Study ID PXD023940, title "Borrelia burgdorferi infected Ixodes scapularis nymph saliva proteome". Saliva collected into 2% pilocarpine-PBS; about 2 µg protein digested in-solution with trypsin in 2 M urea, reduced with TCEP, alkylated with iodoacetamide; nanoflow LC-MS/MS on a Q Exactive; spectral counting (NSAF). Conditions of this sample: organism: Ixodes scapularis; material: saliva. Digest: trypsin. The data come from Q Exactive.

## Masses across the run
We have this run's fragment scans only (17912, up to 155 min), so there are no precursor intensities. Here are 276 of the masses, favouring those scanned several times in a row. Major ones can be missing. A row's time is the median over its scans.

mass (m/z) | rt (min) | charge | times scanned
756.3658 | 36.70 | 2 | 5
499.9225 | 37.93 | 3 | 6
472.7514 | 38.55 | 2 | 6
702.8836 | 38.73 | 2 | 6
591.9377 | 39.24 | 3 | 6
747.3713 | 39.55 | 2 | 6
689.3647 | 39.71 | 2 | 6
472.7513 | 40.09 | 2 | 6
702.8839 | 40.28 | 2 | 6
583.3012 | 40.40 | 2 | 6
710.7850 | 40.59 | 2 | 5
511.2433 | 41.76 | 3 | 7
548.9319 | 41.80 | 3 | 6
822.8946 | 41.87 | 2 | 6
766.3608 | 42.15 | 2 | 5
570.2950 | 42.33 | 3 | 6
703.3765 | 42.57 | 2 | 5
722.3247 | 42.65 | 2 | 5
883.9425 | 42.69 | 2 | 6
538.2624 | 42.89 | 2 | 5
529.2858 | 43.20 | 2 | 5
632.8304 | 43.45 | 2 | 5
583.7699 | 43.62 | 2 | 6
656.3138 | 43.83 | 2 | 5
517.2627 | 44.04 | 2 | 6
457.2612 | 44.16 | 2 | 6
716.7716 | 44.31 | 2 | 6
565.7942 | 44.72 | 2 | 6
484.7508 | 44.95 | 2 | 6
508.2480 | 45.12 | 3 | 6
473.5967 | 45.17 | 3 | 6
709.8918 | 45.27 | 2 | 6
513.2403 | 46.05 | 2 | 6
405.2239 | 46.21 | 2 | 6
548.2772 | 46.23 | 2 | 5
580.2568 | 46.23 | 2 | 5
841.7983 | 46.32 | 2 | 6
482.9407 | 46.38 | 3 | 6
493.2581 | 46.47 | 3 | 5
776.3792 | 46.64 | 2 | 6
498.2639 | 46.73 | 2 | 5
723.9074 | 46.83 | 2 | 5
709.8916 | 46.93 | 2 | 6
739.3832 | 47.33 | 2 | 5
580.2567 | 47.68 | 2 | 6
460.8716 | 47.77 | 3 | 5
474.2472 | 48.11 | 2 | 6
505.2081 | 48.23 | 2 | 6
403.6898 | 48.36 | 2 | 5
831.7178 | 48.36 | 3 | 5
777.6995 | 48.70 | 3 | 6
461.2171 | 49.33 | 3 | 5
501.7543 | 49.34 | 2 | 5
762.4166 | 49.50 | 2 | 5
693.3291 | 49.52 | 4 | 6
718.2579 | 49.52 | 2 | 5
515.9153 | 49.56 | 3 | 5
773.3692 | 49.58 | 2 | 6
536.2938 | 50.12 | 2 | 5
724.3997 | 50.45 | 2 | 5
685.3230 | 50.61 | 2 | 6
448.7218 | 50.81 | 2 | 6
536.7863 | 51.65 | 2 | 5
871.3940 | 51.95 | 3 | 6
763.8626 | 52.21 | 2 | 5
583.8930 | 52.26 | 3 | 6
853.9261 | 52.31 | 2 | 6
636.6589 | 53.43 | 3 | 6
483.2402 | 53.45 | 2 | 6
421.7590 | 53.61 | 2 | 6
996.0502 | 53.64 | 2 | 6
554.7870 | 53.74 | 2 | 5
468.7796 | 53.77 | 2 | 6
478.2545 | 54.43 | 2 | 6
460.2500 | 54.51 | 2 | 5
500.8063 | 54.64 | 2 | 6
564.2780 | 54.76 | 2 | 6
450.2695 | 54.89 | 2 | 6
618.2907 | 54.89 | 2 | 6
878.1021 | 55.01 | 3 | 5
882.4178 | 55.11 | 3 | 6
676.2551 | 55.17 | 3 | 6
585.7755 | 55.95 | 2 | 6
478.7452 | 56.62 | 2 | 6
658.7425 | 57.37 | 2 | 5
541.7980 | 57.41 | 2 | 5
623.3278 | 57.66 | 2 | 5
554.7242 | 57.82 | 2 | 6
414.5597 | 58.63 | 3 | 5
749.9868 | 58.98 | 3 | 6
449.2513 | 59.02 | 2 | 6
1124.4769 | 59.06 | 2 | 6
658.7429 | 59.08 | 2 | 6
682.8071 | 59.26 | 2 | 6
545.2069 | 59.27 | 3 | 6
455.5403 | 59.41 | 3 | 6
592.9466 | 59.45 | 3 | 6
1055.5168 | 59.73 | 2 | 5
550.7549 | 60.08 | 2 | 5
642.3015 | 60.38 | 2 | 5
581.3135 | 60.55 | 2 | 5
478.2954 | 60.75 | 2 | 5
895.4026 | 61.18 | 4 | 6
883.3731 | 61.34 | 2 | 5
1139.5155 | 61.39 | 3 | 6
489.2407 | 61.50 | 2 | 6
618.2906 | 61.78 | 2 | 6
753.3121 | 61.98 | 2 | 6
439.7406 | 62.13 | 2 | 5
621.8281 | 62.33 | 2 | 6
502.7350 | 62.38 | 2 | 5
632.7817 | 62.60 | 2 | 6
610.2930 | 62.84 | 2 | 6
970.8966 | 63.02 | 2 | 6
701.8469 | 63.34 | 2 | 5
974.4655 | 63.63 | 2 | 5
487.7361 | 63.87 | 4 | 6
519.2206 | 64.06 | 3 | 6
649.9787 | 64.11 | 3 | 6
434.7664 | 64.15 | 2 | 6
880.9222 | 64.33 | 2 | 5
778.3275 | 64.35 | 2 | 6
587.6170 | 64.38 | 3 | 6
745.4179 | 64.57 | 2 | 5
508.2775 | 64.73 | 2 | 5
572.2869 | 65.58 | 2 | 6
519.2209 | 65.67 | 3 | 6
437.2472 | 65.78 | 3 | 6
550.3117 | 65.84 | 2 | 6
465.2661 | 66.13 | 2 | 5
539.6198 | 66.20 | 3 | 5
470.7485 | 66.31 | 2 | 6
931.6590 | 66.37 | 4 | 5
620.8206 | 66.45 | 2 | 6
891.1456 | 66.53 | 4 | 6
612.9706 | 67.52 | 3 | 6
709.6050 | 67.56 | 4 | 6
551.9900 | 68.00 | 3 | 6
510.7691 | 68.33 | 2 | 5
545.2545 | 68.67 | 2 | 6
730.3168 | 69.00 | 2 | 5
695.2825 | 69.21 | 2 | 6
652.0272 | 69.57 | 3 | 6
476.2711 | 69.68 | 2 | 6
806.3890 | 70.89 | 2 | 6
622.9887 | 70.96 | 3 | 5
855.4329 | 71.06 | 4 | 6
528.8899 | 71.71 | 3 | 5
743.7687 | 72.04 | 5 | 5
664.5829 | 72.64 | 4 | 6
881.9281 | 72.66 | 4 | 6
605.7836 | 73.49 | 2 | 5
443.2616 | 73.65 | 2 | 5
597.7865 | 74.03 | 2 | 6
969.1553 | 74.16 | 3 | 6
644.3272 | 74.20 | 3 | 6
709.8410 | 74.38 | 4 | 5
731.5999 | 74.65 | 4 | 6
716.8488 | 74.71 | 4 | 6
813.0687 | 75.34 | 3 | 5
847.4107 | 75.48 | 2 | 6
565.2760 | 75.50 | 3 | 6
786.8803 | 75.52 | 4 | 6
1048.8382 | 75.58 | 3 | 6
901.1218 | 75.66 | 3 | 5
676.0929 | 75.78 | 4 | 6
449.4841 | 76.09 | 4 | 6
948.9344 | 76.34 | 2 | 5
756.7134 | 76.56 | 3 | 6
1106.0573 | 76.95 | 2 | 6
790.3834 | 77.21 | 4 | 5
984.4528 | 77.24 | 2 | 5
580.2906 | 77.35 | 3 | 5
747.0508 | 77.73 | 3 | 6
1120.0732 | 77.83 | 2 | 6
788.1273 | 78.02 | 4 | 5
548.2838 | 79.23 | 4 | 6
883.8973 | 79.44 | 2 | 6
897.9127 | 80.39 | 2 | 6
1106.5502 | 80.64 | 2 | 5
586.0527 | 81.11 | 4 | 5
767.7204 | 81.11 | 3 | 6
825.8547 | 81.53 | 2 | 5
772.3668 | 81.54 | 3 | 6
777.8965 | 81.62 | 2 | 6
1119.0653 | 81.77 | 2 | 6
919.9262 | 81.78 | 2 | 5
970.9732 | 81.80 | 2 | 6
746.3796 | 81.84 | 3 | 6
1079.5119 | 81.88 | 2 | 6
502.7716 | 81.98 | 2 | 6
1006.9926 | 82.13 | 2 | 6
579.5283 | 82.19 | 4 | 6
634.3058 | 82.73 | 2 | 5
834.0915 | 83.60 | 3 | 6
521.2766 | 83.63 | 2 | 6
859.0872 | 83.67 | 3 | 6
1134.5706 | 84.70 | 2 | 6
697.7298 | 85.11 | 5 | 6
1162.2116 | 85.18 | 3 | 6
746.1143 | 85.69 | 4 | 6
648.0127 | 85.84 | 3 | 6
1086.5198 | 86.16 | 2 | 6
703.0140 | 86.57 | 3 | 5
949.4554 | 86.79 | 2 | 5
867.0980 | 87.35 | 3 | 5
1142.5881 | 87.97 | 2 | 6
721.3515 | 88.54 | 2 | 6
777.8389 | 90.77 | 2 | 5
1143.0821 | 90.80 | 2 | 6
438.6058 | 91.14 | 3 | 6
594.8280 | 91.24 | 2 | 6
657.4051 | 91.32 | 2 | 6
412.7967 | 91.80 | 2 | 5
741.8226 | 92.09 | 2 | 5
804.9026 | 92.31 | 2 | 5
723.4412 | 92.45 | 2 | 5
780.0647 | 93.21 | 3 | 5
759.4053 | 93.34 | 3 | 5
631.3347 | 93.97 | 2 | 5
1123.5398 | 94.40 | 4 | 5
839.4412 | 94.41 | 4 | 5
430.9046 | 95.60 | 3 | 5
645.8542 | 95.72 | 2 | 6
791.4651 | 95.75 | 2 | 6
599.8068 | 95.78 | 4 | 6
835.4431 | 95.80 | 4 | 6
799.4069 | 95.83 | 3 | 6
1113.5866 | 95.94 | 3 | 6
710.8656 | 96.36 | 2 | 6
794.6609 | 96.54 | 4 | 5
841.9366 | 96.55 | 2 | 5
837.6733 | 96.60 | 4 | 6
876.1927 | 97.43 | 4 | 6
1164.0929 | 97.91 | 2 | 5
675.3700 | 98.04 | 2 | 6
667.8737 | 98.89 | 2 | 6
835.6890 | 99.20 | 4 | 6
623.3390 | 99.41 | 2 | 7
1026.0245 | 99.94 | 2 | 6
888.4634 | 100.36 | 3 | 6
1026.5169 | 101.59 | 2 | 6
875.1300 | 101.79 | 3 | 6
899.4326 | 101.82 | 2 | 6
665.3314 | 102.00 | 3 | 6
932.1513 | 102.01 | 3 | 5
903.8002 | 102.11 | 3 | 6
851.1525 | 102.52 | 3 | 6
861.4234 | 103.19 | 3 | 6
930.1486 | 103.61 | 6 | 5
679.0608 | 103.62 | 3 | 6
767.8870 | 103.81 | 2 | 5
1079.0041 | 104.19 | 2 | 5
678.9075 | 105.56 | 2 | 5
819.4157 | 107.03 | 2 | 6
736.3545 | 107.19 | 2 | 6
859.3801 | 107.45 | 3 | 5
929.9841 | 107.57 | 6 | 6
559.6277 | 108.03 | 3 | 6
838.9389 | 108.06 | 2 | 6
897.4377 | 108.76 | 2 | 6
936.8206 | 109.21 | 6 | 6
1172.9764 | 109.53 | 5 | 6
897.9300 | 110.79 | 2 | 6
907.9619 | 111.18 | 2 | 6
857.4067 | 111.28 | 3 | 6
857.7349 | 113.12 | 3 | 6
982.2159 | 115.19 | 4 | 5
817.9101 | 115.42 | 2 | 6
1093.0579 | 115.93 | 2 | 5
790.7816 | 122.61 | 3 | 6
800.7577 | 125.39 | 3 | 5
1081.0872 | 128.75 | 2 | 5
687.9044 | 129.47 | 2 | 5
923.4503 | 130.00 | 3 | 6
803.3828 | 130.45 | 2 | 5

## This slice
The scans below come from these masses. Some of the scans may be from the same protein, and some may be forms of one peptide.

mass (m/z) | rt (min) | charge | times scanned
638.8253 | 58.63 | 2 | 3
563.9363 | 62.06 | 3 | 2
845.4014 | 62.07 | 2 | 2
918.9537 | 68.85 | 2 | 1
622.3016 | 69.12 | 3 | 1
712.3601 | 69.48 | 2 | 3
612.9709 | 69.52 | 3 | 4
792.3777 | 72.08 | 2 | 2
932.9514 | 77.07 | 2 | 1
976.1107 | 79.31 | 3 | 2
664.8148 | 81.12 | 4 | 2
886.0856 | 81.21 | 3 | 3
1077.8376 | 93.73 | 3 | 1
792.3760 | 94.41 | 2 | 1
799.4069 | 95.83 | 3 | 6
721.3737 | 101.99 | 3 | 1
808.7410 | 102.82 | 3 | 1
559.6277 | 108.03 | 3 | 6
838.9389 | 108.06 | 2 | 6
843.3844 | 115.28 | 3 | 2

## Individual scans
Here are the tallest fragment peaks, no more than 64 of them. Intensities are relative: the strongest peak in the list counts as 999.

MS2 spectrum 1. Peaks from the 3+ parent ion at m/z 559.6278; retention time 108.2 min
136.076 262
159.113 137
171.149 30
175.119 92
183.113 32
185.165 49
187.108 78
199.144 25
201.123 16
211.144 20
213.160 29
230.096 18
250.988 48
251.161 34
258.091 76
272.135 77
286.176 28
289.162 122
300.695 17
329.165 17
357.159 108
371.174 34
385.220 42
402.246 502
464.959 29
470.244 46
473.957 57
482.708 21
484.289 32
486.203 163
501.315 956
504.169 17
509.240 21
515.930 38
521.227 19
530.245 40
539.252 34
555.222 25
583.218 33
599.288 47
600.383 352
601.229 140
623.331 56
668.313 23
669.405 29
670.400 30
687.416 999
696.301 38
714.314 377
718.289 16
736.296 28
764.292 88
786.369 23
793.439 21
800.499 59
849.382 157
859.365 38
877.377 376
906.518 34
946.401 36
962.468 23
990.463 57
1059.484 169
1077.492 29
Top candidate: LPC[+57.0215]VEDYLSVVLNR (prob. 0.98)
Annotation: y6 687.416, y4 501.315, y3 402.246, b6 714.314, b7 877.377, y5 600.383, imm(Y) 136.076, b9-H2O 1059.484, internal-PC[+57.0215]VE 486.203, a7 849.382, internal-PC[+57.0215]VED 601.229, internal-SV-CO 159.113, y2 289.162, internal-PC[+57.0215]V 357.159, y1 175.119, internal-PC[+57.0215]VEDY 764.292, internal-SV 187.108, y2-NH3 272.135, internal-PC[+57.0215] 258.091, y7 800.499, b8 990.463, internal-VL-CO 185.165, b5 599.288, b4 470.244, y3-NH3 385.220, b7-H2O 859.365, b6-H2O 696.301, b3 371.174, y4^2 251.161, internal-LS-H2O 183.113, y4-NH3 484.289, internal-VV-CO 171.149, internal-VL 213.160, b9 1077.492, y6-H2O 669.405, internal-SVV 286.176, internal-VV 199.144, a8 962.468, b2 211.144, internal-EDYL 521.227, internal-PC[+57.0215]-CO 230.096, y5^2 300.695, internal-LS 201.123

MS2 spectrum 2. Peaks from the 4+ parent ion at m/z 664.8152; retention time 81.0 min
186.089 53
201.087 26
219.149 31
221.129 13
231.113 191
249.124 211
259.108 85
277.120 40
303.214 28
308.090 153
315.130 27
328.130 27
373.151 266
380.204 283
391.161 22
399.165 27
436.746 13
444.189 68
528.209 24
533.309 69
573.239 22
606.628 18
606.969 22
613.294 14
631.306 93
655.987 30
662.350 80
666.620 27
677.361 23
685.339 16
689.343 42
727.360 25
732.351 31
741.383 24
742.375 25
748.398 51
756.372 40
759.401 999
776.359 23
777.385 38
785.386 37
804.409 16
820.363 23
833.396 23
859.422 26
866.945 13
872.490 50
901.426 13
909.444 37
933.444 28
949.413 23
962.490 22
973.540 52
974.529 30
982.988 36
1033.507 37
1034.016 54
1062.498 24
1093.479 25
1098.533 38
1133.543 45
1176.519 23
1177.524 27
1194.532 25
Top candidate: EFNAETFTFHADIC[+57.0215]TLPETERK (prob. 0.99)
Annotation: y6 759.401, y6^2 380.204, b3-H2O 373.151, a2 249.124, b2-H2O 259.108, y5 662.350, y4 533.309, b4-H2O 444.189, y17^2 13C 1034.016, internal-NA 186.089, y8 973.540, y7 872.490, y9 1133.543, y17^3 689.343, b2 277.120, y13^2 785.386, y17^2 1033.507, y15^2 909.444, y16^2 982.988, y18^3 732.351, y2 303.214, internal-NAE 315.130, b20^2 1177.524, internal-AE 201.087, y6-NH3 742.375, y6-H2O 741.383, b16^2 949.413, b3 391.161, b5-H2O 573.239, y15^3 606.628, internal-PETER 613.294, y7^2 436.746

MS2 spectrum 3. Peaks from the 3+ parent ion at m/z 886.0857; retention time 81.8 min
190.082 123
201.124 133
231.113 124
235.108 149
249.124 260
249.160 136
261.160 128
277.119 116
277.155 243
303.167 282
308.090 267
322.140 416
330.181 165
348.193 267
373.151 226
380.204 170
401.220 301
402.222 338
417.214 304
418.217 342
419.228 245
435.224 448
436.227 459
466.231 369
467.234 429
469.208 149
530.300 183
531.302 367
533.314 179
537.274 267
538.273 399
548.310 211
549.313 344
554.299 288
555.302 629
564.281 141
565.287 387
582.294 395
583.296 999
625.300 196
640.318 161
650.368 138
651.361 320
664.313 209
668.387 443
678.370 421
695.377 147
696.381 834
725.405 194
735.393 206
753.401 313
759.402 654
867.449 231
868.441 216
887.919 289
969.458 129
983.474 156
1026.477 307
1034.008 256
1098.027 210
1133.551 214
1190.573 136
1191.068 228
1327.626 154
The same neutral mass as scan 2, at another charge. Shared peaks include that scan's b2, y6, y6^2 and y9.
Top candidate: EFNAETFTFHADIC[+57.0215]TLPETERK (prob. 0.60)
Annotation: y6 759.402, a2 249.124, y20^2 13C 1191.068, b3-H2O 373.151, y9 1133.551, y18^2 1098.027, y6^2 380.204, y20^2 1190.573, b2 277.119

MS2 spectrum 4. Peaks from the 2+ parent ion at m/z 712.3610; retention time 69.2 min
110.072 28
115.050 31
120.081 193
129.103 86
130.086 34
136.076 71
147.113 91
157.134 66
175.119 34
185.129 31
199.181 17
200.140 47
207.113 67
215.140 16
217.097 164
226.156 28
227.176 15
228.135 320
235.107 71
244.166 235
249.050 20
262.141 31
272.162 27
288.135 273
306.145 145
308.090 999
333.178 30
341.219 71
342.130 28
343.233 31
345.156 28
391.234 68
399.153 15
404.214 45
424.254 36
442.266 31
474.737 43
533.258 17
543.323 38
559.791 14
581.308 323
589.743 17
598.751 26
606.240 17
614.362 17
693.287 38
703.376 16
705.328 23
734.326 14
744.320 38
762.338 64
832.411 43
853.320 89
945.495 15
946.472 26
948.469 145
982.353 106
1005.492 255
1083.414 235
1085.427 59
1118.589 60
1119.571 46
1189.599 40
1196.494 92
Top candidate: FSALGPDETYVPK (prob. 0.99)
Annotation: b3-H2O 288.135, y9 1005.492, y2 244.166, imm(F) 120.081, b2-H2O 217.097, y8 948.469, b3 306.145, y1 147.113, y1-H2O 129.103, b2 235.107, imm(Y) 136.076, a2 207.113, y8^2 474.737, y1-NH3 130.086, y3 343.233, internal-PDE 342.130, y2-H2O 226.156, internal-SAL 272.162, internal-PDETY 606.240, internal-GPDE 399.153, y10^2 559.791

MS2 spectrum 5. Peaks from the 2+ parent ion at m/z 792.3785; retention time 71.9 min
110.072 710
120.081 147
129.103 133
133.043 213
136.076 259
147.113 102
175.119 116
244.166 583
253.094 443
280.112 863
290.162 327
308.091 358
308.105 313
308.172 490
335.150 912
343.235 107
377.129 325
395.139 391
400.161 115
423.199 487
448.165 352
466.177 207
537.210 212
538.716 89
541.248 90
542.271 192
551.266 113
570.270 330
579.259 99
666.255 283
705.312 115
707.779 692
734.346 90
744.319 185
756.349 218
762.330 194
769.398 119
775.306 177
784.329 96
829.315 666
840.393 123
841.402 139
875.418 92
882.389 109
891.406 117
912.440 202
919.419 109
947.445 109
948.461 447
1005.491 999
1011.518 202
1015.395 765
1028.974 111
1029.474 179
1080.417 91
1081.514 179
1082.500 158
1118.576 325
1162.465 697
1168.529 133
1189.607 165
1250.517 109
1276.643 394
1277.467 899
Relative to scan 4, the neutral mass is about 160.04 Da heavier. The peaks in common include scan 4's y1, y2, y3, y8 and y9. Moved by the same mass: scan 4's b2 to 395.139 (b3 here), b3 to 466.177 (b4 here).
Top candidate: C[+57.0215]FSALGPDETYVPK (prob. 0.99)
Annotation: y9 1005.491, a2 280.112, y2 244.166, y8 948.461, y12 1276.643, b3 395.139, b4-H2O 448.165, y10 1118.576, b3-H2O 377.129, b2 308.105, imm(Y) 136.076, a1 133.043, b4 466.177, y11 1189.607, imm(F) 120.081, y1-H2O 129.103, internal-PDETYV 705.312, a5 551.266, y3 343.235, y1 147.113, b5 579.259

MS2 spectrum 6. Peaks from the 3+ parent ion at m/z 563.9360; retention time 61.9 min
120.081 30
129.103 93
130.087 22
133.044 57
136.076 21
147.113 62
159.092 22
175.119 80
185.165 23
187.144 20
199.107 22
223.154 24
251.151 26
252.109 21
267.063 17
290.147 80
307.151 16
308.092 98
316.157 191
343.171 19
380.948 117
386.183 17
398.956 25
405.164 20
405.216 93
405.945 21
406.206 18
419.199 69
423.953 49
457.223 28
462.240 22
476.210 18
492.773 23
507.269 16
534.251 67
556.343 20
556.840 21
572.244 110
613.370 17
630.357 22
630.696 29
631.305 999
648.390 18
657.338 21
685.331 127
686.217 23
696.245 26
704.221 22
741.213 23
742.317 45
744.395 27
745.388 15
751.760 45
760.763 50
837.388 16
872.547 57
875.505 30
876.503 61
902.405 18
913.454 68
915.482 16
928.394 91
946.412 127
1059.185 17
Top candidate: TFHADIC[+57.0215]TLPETER (prob. 0.99)
Annotation: y5 631.305, y5^2 316.157, b6 685.331, b8 946.412, b5 572.244, y3 405.216, b8-H2O 928.394, y1 175.119, y4 534.251, imm(C(cam)) 133.044, imm(F) 120.081, b4 457.223, y6 744.395, a6 657.338, b6^2 343.171, b3 386.183, y5-H2O^2 307.151

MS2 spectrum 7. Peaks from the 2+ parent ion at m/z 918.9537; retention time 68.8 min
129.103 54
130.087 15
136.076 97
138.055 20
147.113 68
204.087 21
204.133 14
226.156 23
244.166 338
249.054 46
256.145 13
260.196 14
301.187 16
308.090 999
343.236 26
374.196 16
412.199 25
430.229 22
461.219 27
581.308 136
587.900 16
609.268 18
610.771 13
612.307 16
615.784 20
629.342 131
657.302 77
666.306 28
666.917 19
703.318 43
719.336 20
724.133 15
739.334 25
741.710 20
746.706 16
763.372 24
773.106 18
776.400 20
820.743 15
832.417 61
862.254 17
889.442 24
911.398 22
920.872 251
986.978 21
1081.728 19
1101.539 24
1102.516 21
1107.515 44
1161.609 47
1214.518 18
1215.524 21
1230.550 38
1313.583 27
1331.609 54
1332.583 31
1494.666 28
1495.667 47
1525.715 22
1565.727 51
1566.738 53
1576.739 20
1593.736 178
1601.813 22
Against scan 5, this peptide measures about 253.15 Da heavier. Shared peaks include scan 5's y1, y2 and y3. Shifted by that mass: that scan's b4 to 719.336 (b6 here), b5 to 832.417 (b7 here).
Top candidate: RPC[+57.0215]FSALGPDETYVPK (prob. 0.99)
Annotation: y2 244.166, b14 1593.736, imm(Y) 136.076, b12-H2O^2 657.302, y1 147.113, b7 832.417, y1-H2O 129.103, b12 1331.609, y14-NH3 1566.738, y14-H2O 1565.727, b13 13C 1495.667, b11 1230.550, b12^2 666.306, b13 1494.666, b12-H2O 1313.583, y3 343.236, b13-NH3^2 739.334, b8 889.442, y10-NH3 1101.539, y2-H2O 226.156, b11^2 615.784, b6 719.336, y1-NH3 130.087

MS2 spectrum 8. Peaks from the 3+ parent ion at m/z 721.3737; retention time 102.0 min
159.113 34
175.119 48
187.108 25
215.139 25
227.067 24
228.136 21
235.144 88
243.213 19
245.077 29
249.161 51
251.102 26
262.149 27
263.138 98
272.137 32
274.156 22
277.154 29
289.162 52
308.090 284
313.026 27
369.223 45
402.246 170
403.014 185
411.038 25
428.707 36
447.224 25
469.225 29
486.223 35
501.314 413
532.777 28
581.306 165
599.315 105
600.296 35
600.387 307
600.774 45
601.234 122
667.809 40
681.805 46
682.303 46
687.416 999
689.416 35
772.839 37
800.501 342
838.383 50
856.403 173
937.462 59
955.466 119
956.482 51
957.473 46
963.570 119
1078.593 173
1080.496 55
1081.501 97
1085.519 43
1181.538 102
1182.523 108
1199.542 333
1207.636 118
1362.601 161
Against scan 1, this peptide measures about 485.24 Da heavier. Shared peaks include scan 1's y1, y2, y3, y4, y5, y6 and y7. Moved by the same mass: scan 1's b3 to 856.403 (b7 here), b4 to 955.466 (b8 here), b6 to 1199.542 (b10 here), b7 to 1362.601 (b11 here).
Top candidate: EAERLPC[+57.0215]VEDYLSVVLNR (prob. 0.90)
Annotation: y6 687.416, y4 501.314, y7 800.501, b10 1199.542, y5 600.387, b7 856.403, y9 1078.593, y3 402.246, b5-H2O 581.306, b11 1362.601, internal-PC[+57.0215]VED 601.234, y8 963.570, b8 955.466, y10 1207.636, b10-NH3 1182.523, b5 599.315, b10-H2O 1181.538, b16^2 937.462, y2 289.162, internal-YL-CO 249.161, b7-H2O 838.383, y1 175.119, b11^2 13C 682.303, b11^2 681.805, b7^2 428.707, internal-SV-CO 159.113, y2-NH3 272.137, internal-ED 245.077, internal-YL 277.154, internal-SV 187.108, internal-ED-H2O 227.067, internal-LN 228.136

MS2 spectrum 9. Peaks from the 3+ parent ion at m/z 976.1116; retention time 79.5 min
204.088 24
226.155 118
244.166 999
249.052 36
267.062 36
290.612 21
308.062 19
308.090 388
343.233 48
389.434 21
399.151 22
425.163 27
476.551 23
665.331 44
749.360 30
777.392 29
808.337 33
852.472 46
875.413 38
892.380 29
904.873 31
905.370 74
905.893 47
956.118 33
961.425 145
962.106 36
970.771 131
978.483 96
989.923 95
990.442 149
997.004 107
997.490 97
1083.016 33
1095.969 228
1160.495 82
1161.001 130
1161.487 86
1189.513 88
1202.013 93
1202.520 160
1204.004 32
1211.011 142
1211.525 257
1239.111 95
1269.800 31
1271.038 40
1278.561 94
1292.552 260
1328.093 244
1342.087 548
Top candidate: C[+39.9949]C[+57.0215]SESLVDRRPC[+57.0215]FSALGPDETYVPK (prob. 0.35)
Annotation: y2 244.166, b23^2 1342.087, b22^2 1292.552, b19^2 1095.969, b21-NH3^2 1202.520, b16^2 961.425, b21^2 1211.011, b20^2 13C 1161.001, y2-H2O 226.155, y17^2 997.004, b17^2 989.923, b21-H2O^2 1202.013, b20^2 1160.495, y3 343.233, b15^2 904.873, internal-GPDE 399.151

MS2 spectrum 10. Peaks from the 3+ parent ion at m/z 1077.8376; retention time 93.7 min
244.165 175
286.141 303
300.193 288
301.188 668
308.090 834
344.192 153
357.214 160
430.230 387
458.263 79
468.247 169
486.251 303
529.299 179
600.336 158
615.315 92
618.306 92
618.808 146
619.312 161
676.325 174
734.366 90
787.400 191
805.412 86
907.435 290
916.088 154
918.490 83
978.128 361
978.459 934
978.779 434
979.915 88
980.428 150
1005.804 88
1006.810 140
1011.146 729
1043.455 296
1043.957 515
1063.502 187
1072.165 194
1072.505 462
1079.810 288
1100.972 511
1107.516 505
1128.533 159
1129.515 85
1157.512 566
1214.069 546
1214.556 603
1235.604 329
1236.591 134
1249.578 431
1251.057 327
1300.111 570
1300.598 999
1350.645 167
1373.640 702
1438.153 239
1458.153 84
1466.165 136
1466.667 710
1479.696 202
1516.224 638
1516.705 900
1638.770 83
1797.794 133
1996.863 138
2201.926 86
Top candidate: TVVGEFTALLDKC[+57.0215]C[+57.0215]SAEDKEAC[+57.0215]FAVEGPK (prob. 0.99)
Annotation: y9 978.459, y26^2 1466.667, y24^2 1373.640, y3 301.188, y23^2 1300.111, y20^2 1157.512, y21^2 1214.069, y18^2 13C 1043.957, y19^2 1100.972, y10 1107.516, p-NH3^3 13C 1072.505, y22^2 1249.578, y4 430.230, y11 1235.604, internal-VGE 286.141, b5 486.251, y18^2 1043.455, y8 907.435, b3 300.193, y25^2 1438.153, y13 1479.696, p-NH3^3 1072.165, b8-H2O 787.400, y5 529.299, y2 244.165, b5-H2O 468.247, y12 1350.645, b4 357.214, y6 600.336, b26^2 1466.165, y16 1797.794, b6-H2O 615.315, y11^2 618.306, b7 734.366, b8 805.412, y26-NH3^2 1458.153, b9 918.490, a5 458.263

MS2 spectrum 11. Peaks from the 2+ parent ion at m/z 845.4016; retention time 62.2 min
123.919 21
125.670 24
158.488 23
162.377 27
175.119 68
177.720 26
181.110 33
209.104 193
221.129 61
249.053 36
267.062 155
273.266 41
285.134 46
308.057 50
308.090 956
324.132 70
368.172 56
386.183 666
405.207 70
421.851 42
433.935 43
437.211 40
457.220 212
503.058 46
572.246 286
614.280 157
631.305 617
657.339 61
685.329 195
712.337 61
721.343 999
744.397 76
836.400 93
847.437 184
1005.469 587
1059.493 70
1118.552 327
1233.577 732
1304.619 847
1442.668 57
Same neutral mass as scan 6, at another charge and at about the same time. The peaks in common include that scan's b3, b4, b5, b6, y1, y3, y5 and y6.
Top candidate: TFHADIC[+57.0215]TLPETER (prob. 0.99)
Annotation: y12^2 721.343, y11 1304.619, y10 1233.577, b3 386.183, y5 631.305, y8 1005.469, y9 1118.552, b5 572.246, b4 457.220, b6 685.329, internal-HA 209.104, y5-NH3 614.280, p-H2O^2 836.400, y6 744.397, internal-HAD 324.132, y3 405.207, b9 1059.493, y1 175.119, a6 657.339, y12-H2O^2 712.337, a2 221.129, b3-H2O 368.172, internal-FH 285.134, internal-HA-CO 181.110

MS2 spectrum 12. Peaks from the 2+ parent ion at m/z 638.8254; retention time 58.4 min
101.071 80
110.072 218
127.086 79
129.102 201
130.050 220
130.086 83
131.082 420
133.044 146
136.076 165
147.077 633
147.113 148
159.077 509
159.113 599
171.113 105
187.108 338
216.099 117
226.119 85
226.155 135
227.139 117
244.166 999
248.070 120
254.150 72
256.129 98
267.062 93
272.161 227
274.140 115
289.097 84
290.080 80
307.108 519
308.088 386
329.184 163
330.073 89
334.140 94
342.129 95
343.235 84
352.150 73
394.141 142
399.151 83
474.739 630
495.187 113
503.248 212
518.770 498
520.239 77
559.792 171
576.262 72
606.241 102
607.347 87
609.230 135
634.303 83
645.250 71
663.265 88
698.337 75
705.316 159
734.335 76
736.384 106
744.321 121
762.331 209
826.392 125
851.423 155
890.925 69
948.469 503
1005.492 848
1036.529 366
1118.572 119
Against scan 4, this peptide measures about 147.07 Da lighter. The peaks in common include scan 4's y1, y2, y3, y8, y8^2, y9 and y10^2. Moved by the same mass: scan 4's b3 to 159.077 (b2 here).
Top candidate: SALGPDETYVPK (prob. 0.99)
Annotation: y2 244.166, y9 1005.492, y8^2 474.739, b2 159.077, y8 948.469, a2 131.082, b3 272.161, y9^2 503.248, y1-H2O 129.102, y10^2 559.792, imm(Y) 136.076, b4 329.184, y7 851.423, y1 147.113, y2-H2O 226.155, y10 1118.572, y2-NH3 227.139, y6 736.384, internal-LG 171.113, internal-PDETY 606.241, internal-PDE 342.129, y5 607.347, y3 343.235, y1-NH3 130.086, internal-GPDE 399.151, b3-H2O 254.150

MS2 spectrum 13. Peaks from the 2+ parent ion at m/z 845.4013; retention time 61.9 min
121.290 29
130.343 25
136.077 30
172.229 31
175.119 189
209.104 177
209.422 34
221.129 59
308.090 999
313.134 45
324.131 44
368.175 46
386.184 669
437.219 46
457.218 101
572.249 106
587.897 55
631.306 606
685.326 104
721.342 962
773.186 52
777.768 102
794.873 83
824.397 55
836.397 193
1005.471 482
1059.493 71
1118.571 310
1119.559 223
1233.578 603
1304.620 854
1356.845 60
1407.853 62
Same precursor as scan 11 and at about the same time. Shared peaks include that scan's b6, b9, y1, y5, y8, y10, y11 and y12^2.
Top candidate: TFHADIC[+57.0215]TLPETER (prob. 0.99)
Annotation: y12^2 721.342, y11 1304.620, b3 386.184, y5 631.306, y10 1233.578, y8 1005.471, p-H2O^2 836.397, y1 175.119, internal-HA 209.104, b5 572.249, b6 685.326, b4 457.218, y13^2 794.873, b9 1059.493, a2 221.129, internal-HADI 437.219, b3-H2O 368.175, internal-HAD 324.131

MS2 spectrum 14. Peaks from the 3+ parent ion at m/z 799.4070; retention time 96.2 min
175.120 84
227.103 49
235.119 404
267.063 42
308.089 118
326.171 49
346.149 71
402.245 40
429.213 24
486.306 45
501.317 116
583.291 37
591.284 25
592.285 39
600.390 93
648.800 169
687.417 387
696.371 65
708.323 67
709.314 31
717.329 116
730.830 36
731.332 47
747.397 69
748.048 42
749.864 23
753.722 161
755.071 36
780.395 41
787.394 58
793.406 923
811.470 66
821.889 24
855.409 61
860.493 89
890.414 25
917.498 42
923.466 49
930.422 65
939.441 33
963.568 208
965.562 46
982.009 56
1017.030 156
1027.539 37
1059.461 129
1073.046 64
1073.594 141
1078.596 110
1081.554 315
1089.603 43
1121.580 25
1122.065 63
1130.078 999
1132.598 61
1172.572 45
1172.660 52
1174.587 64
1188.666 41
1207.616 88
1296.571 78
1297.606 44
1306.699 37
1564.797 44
Against scan 8, this peptide measures about 234.10 Da heavier. Shared peaks include scan 8's y1, y3, y4, y5, y6, y8 and y9.
Top candidate: HPEAERLPC[+57.0215]VEDYLSVVLNR (prob. 0.99)
Annotation: y19^2 1130.078, p-H2O^3 793.406, b2 235.119, y6 687.417, y18^2 1081.554, y8 963.568, y19^3 753.722, y17^2 1017.030, y4 501.317, b12^2 717.329, y9 1078.596, y5 600.390, y1 175.120, b3-H2O 346.149, b12-H2O^2 708.323, internal-PEAERL 696.371, y18-NH3^2 1073.046, b14^2 855.409, internal-PE 227.103, y3 402.245, y11 1306.699, b16-H2O^2 939.441, b15-NH3^2 890.414

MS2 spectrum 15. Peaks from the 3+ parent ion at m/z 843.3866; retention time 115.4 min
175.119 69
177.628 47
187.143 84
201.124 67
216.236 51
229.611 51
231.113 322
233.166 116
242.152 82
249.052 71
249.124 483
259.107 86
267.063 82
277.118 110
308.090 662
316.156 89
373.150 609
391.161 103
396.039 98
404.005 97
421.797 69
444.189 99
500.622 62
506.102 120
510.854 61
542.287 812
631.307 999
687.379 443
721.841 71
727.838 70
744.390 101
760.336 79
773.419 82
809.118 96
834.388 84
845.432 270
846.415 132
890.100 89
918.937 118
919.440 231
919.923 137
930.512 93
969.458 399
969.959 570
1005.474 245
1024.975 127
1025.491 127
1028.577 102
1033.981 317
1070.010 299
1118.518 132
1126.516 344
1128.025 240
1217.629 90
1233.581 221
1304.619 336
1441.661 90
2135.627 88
Relative to scan 2, this peptide measures about 128.09 Da lighter. Recurring here: scan 2's b2 and b3. Moved by the same mass, divided by the ion's charge: that scan's y2 to 175.119 (y1 here), y6 to 631.307 (y5 here), y6^2 to 316.156 (y5^2 here), y7 to 744.390 (y6 here), y8 to 845.432 (y7 here).
Top candidate: EFNAETFTFHADIC[+57.0215]TLPETER (prob. 0.99)
Annotation: y5 631.307, b3-H2O 373.150, y16^2 13C 969.959, a2 249.124, y16^2 969.458, y19^2 1126.516, y11 1304.619, y17^2 1033.981, y7 845.432, y8 1005.474, y15^2 13C 919.440, y10 1233.581, y17-H2O^2 1024.975, y15^2 918.937, b2 277.118, b3 391.161, y6 744.390, b4-H2O 444.189, y12 1441.661, y5^2 316.156, b2-H2O 259.107, y1 175.119

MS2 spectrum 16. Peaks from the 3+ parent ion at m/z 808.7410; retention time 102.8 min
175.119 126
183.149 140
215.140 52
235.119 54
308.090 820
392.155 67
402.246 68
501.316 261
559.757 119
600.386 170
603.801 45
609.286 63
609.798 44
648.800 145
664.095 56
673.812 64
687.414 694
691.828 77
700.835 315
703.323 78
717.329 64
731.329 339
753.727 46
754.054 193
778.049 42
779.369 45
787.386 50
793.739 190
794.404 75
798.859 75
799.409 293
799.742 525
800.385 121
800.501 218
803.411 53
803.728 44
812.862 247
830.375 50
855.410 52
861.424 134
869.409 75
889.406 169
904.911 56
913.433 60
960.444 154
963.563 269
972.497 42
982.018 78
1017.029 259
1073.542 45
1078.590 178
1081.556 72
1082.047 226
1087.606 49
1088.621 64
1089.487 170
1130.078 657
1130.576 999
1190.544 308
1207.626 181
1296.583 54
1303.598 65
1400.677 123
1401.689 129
Relative to scan 14, this peptide measures about 28.00 Da heavier. Recurring here: scan 14's y4, y5, y6, y8, y9, y17^2, y18^2 and y19^2. Moved by the same mass, divided by the ion's charge: that scan's b12^2 to 731.329, b14^2 to 869.409.
Top candidate: [+27.9949]-HPEAERLPC[+57.0215]VEDYLSVVLNR (prob. 0.85)
Annotation: y19^2 13C 1130.576, y6 687.414, y19^2 1130.078, b12^2 731.329, y8 963.563, y4 501.316, y17^2 1017.029, b13^2 812.862, y7 800.501, y10 1207.626, y9 1078.590, y5 600.386, b7 861.424, y1 175.119, b9^2 559.757, b14^2 869.409, y18^2 1081.556, y3 402.246, b3 392.155, b11^2 673.812, b10^2 609.286, a2 235.119, y16-H2O^2 972.497

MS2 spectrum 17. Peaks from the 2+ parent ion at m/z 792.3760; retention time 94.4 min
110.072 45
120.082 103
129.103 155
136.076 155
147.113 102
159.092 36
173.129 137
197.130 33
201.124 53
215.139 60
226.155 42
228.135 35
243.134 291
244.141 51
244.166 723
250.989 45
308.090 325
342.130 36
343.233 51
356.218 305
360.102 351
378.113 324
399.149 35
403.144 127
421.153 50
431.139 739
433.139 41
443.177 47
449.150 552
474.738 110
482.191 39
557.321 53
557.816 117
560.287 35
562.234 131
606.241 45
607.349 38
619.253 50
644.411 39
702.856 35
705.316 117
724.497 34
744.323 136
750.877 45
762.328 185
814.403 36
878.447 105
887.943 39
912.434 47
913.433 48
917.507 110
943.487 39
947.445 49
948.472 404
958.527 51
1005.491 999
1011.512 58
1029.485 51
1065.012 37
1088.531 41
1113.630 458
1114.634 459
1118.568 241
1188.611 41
The same precursor as scan 5, but 22 min later. Recurring here: scan 5's y1, y2, y3, y8, y9 and y10.
Top candidate: C[+57.0215]FSALGPDETYVPK (prob. 0.99)
Annotation: y9 1005.491, y2 244.166, y8 948.472, y10 1118.568, y1-H2O 129.103, imm(Y) 136.076, y8^2 474.738, imm(F) 120.082, y1 147.113, y3 343.233, internal-PDET 443.177, internal-PDETY 606.241, y2-H2O 226.155, y5 607.349, internal-PDE 342.130

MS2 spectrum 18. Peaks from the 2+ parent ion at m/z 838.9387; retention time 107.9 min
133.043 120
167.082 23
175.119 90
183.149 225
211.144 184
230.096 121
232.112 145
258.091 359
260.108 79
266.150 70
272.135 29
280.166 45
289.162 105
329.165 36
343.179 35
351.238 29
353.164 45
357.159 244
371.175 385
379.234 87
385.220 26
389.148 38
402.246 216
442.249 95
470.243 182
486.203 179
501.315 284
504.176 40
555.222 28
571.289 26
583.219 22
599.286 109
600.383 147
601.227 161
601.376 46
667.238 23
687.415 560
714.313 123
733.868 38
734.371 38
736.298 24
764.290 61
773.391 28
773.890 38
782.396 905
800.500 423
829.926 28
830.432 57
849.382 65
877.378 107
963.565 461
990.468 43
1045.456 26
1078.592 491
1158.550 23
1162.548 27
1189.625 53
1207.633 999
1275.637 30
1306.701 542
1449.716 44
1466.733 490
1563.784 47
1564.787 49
The same neutral mass as scan 1, in a different charge state and at about the same time. The peaks in common include that scan's b8, y1, y2, y3, y4, y5, y6 and y7.
Top candidate: LPC[+57.0215]VEDYLSVVLNR (prob. 0.99)
Annotation: y10 1207.633, y13^2 782.396, y6 687.415, y11 1306.701, y9 1078.592, y12 1466.733, y8 963.565, y7 800.500, b3 371.175, internal-PC[+57.0215] 258.091, y4 501.315, internal-PC[+57.0215]V 357.159, a2 183.149, y3 402.246, b2 211.144, b4 470.243, internal-PC[+57.0215]VE 486.203, internal-PC[+57.0215]VED 601.227, y5 600.383, internal-C[+57.0215]V-CO 232.112, b6 714.313, internal-PC[+57.0215]-CO 230.096, imm(C(cam)) 133.043, b5 599.286, b7 877.378, y2 289.162, a4 442.249, y1 175.119, internal-C[+57.0215]V 260.108, a7 849.382, internal-PC[+57.0215]VEDY 764.290, p-NH3^2 830.432, y10-H2O 1189.625, y13 13C 1564.787, y13 1563.784, b3-H2O 353.164, y12-NH3 1449.716, b8 990.468, internal-C[+57.0215]VED 504.176, internal-C[+57.0215]VE 389.148, y13-NH3^2 773.890, y12^2 733.868, y12^2 13C 734.371, a3 343.179, b11 1275.637, y2-NH3 272.135, y13-H2O^2 773.391, p-H2O^2 829.926, y3-NH3 385.220, a5 571.289, b10-H2O 1158.550

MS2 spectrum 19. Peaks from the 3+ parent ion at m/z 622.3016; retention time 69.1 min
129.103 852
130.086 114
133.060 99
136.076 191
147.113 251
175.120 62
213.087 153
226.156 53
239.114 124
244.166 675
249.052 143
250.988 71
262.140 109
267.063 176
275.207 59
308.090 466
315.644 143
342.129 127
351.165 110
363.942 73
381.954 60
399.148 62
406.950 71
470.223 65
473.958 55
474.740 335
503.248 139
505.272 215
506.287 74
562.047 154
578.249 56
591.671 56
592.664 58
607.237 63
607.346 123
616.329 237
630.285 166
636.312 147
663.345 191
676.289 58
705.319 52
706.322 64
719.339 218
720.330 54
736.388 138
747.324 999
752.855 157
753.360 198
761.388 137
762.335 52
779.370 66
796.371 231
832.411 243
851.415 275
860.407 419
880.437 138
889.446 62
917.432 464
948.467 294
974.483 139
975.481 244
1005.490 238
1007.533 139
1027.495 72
Compared with scan 7, the neutral mass is about 27.99 Da heavier. Shared peaks include that scan's y1 and y2. Shifted by that mass: that scan's b6 to 747.324, b7 to 860.407, b8 to 917.432.
Top candidate: [+27.9949]-RPC[+57.0215]FSALGPDETYVPK (prob. 0.65)
Annotation: b6 747.324, y1-H2O 129.103, y2 244.166, b8 917.432, b7 860.407, y8^2 474.740, y8 948.467, y7 851.415, y1 147.113, a7 832.411, y9 1005.490, imm(Y) 136.076, b3-NH3^2 213.087, y9^2 503.248, y6 736.388, internal-PDE 342.129, y5 607.346, y1-NH3 130.086, internal-GPDE 399.148, b5 676.289, y2-H2O 226.156

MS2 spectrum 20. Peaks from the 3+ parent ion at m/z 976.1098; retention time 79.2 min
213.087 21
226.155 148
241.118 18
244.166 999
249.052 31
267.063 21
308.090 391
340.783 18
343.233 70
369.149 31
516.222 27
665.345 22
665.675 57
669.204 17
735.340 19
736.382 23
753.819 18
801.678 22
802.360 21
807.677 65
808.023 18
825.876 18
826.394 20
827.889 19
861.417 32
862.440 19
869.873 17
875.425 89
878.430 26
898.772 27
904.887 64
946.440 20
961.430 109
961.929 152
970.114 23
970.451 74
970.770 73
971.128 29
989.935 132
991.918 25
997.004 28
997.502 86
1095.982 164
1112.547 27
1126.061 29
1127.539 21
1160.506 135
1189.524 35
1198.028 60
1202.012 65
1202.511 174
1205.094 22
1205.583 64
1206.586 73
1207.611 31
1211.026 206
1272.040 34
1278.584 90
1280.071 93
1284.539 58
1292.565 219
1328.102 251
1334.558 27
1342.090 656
Top candidate: C[+39.9949]C[+57.0215]SESLVDRRPC[+57.0215]FSALGPDETYVPK (prob. 0.35)
Annotation: y2 244.166, b23^2 1342.090, b22^2 1292.565, b21^2 1211.026, b21-NH3^2 1202.511, b19^2 1095.982, b16^2 13C 961.929, y2-H2O 226.155, b20^2 1160.506, b17^2 989.935, b16^2 961.430, p-NH3^3 970.451, y3 343.233, b21-H2O^2 1202.012, b15^2 904.887, y17^2 997.004, y6 736.382, p-H2O^3 970.114, internal-PD 213.087

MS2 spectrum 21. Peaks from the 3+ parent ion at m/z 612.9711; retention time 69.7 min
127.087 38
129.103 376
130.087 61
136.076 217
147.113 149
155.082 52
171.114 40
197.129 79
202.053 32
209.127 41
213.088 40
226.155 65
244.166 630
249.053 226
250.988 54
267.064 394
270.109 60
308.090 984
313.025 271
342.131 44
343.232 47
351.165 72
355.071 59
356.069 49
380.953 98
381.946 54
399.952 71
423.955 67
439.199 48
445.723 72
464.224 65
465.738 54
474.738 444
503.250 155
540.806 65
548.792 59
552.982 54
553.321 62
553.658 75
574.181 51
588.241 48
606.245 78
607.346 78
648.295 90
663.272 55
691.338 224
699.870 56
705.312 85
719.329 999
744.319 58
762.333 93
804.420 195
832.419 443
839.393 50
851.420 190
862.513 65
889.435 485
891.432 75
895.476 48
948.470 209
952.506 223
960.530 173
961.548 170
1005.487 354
Same neutral mass as scan 7, at another charge. The peaks in common include that scan's b6, b7, b8, y1, y2 and y3.
Top candidate: RPC[+57.0215]FSALGPDETYVPK (prob. 0.99)
Annotation: b6 719.329, y2 244.166, b8 889.435, y8^2 474.738, b7 832.419, y1-H2O 129.103, y9 1005.487, a6 691.338, imm(Y) 136.076, y8 948.470, a7 804.420, y7 851.420, y9^2 503.250, y1 147.113, b5 648.295, internal-PDETYV 705.312, internal-VP 197.129, y5 607.346, internal-PDETY 606.245, b6-H2O^2 351.165, y2-H2O 226.155, y1-NH3 130.087, internal-GPD 270.109, y8-H2O^2 465.738, internal-GP 155.082, y3 343.232, internal-PDE 342.131, internal-LG 171.114, internal-PD 213.088, internal-GP-CO 127.087

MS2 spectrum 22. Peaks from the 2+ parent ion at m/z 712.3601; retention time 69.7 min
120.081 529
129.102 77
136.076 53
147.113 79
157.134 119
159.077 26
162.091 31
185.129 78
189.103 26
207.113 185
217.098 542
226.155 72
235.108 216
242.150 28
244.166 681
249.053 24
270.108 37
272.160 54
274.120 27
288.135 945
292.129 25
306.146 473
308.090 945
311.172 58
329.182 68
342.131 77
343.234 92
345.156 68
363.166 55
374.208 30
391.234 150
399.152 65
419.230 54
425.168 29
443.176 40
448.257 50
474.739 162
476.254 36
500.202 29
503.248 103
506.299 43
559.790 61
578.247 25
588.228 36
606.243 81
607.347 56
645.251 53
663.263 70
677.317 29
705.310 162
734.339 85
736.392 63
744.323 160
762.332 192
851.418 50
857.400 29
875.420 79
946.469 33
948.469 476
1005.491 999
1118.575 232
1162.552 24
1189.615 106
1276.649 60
The same precursor as scan 4. The peaks in common include that scan's b3, y1, y2, y3, y8, y8^2, y9 and y10^2.
Top candidate: FSALGPDETYVPK (prob. 0.99)
Annotation: y9 1005.491, b3-H2O 288.135, y2 244.166, b2-H2O 217.098, imm(F) 120.081, y8 948.469, b3 306.146, y10 1118.575, b2 235.108, a2 207.113, y8^2 474.739, internal-PDETYV 705.310, a4 391.234, internal-AL-CO 157.134, y11 1189.615, y9^2 503.248, y3 343.234, internal-PDETY 606.243, y1 147.113, internal-AL 185.129, internal-PDE 342.131, y1-H2O 129.102, y2-H2O 226.155, internal-SALG 329.182, internal-GPDE 399.152, y6 736.392, y10^2 559.790, y12 1276.649, y5 607.347, internal-SAL 272.160, b4 419.230, imm(Y) 136.076, y7 851.418, a5 448.257, y4 506.299, internal-PDET 443.176, internal-GPD 270.108, b5 476.254, internal-ALG 242.150, internal-SA 159.077, b11-H2O 1162.552

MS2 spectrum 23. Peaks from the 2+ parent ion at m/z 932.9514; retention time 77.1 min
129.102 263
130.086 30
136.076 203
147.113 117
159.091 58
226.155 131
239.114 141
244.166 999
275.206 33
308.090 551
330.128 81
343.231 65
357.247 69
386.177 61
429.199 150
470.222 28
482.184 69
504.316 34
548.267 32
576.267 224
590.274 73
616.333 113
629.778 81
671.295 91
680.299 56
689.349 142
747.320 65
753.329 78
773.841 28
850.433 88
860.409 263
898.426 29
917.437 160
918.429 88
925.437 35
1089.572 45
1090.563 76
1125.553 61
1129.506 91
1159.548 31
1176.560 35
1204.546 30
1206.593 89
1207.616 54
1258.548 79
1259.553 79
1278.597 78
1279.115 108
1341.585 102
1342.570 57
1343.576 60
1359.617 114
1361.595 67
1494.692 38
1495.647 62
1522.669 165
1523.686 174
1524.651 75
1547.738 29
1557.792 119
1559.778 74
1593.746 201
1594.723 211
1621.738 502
Top candidate: no confident match

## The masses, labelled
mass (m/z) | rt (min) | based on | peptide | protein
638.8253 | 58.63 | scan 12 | SALGPDETYVPK | ALB
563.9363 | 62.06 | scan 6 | TFHADIC[+57.0215]TLPETER | ALB
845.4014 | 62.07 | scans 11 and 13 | TFHADIC[+57.0215]TLPETER | ALB
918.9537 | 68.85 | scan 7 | RPC[+57.0215]FSALGPDETYVPK | ALB
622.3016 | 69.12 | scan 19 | [+27.9949]-RPC[+57.0215]FSALGPDETYVPK (uncertain) | ALB, if the peptide is right
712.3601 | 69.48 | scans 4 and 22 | FSALGPDETYVPK | ALB
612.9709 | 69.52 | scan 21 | RPC[+57.0215]FSALGPDETYVPK | ALB
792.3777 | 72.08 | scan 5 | C[+57.0215]FSALGPDETYVPK | ALB
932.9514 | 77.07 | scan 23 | unknown | -
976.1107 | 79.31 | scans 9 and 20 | C[+39.9949]C[+57.0215]SESLVDRRPC[+57.0215]FSALGPDETYVPK (only a guess) | ALB, if the peptide is right
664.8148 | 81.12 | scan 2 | EFNAETFTFHADIC[+57.0215]TLPETERK | ALB
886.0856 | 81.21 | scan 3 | EFNAETFTFHADIC[+57.0215]TLPETERK (uncertain) | ALB, if the peptide is right
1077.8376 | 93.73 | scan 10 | TVVGEFTALLDKC[+57.0215]C[+57.0215]SAEDKEAC[+57.0215]FAVEGPK | ALB
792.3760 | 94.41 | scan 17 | C[+57.0215]FSALGPDETYVPK | ALB
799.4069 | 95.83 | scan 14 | HPEAERLPC[+57.0215]VEDYLSVVLNR | ALB
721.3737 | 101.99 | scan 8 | EAERLPC[+57.0215]VEDYLSVVLNR | ALB
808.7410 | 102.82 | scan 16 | [+27.9949]-HPEAERLPC[+57.0215]VEDYLSVVLNR | ALB
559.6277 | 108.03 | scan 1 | LPC[+57.0215]VEDYLSVVLNR | ALB
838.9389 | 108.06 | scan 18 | LPC[+57.0215]VEDYLSVVLNR | ALB
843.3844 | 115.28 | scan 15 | EFNAETFTFHADIC[+57.0215]TLPETER | ALB

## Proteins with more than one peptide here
- Scans 1, 2, 4, 5, 6, 7, 8, 10, 11, 12, 13, 14, 15, 16, 17, 18, 21 and 22: 11 peptides of Albumin (ALB, P49065, Oryctolagus cuniculus). These scans cover residues 464-483, 509-546 and 570-598 of its 608 residues. Scans 3, 9, 19 and 20 may belong here too.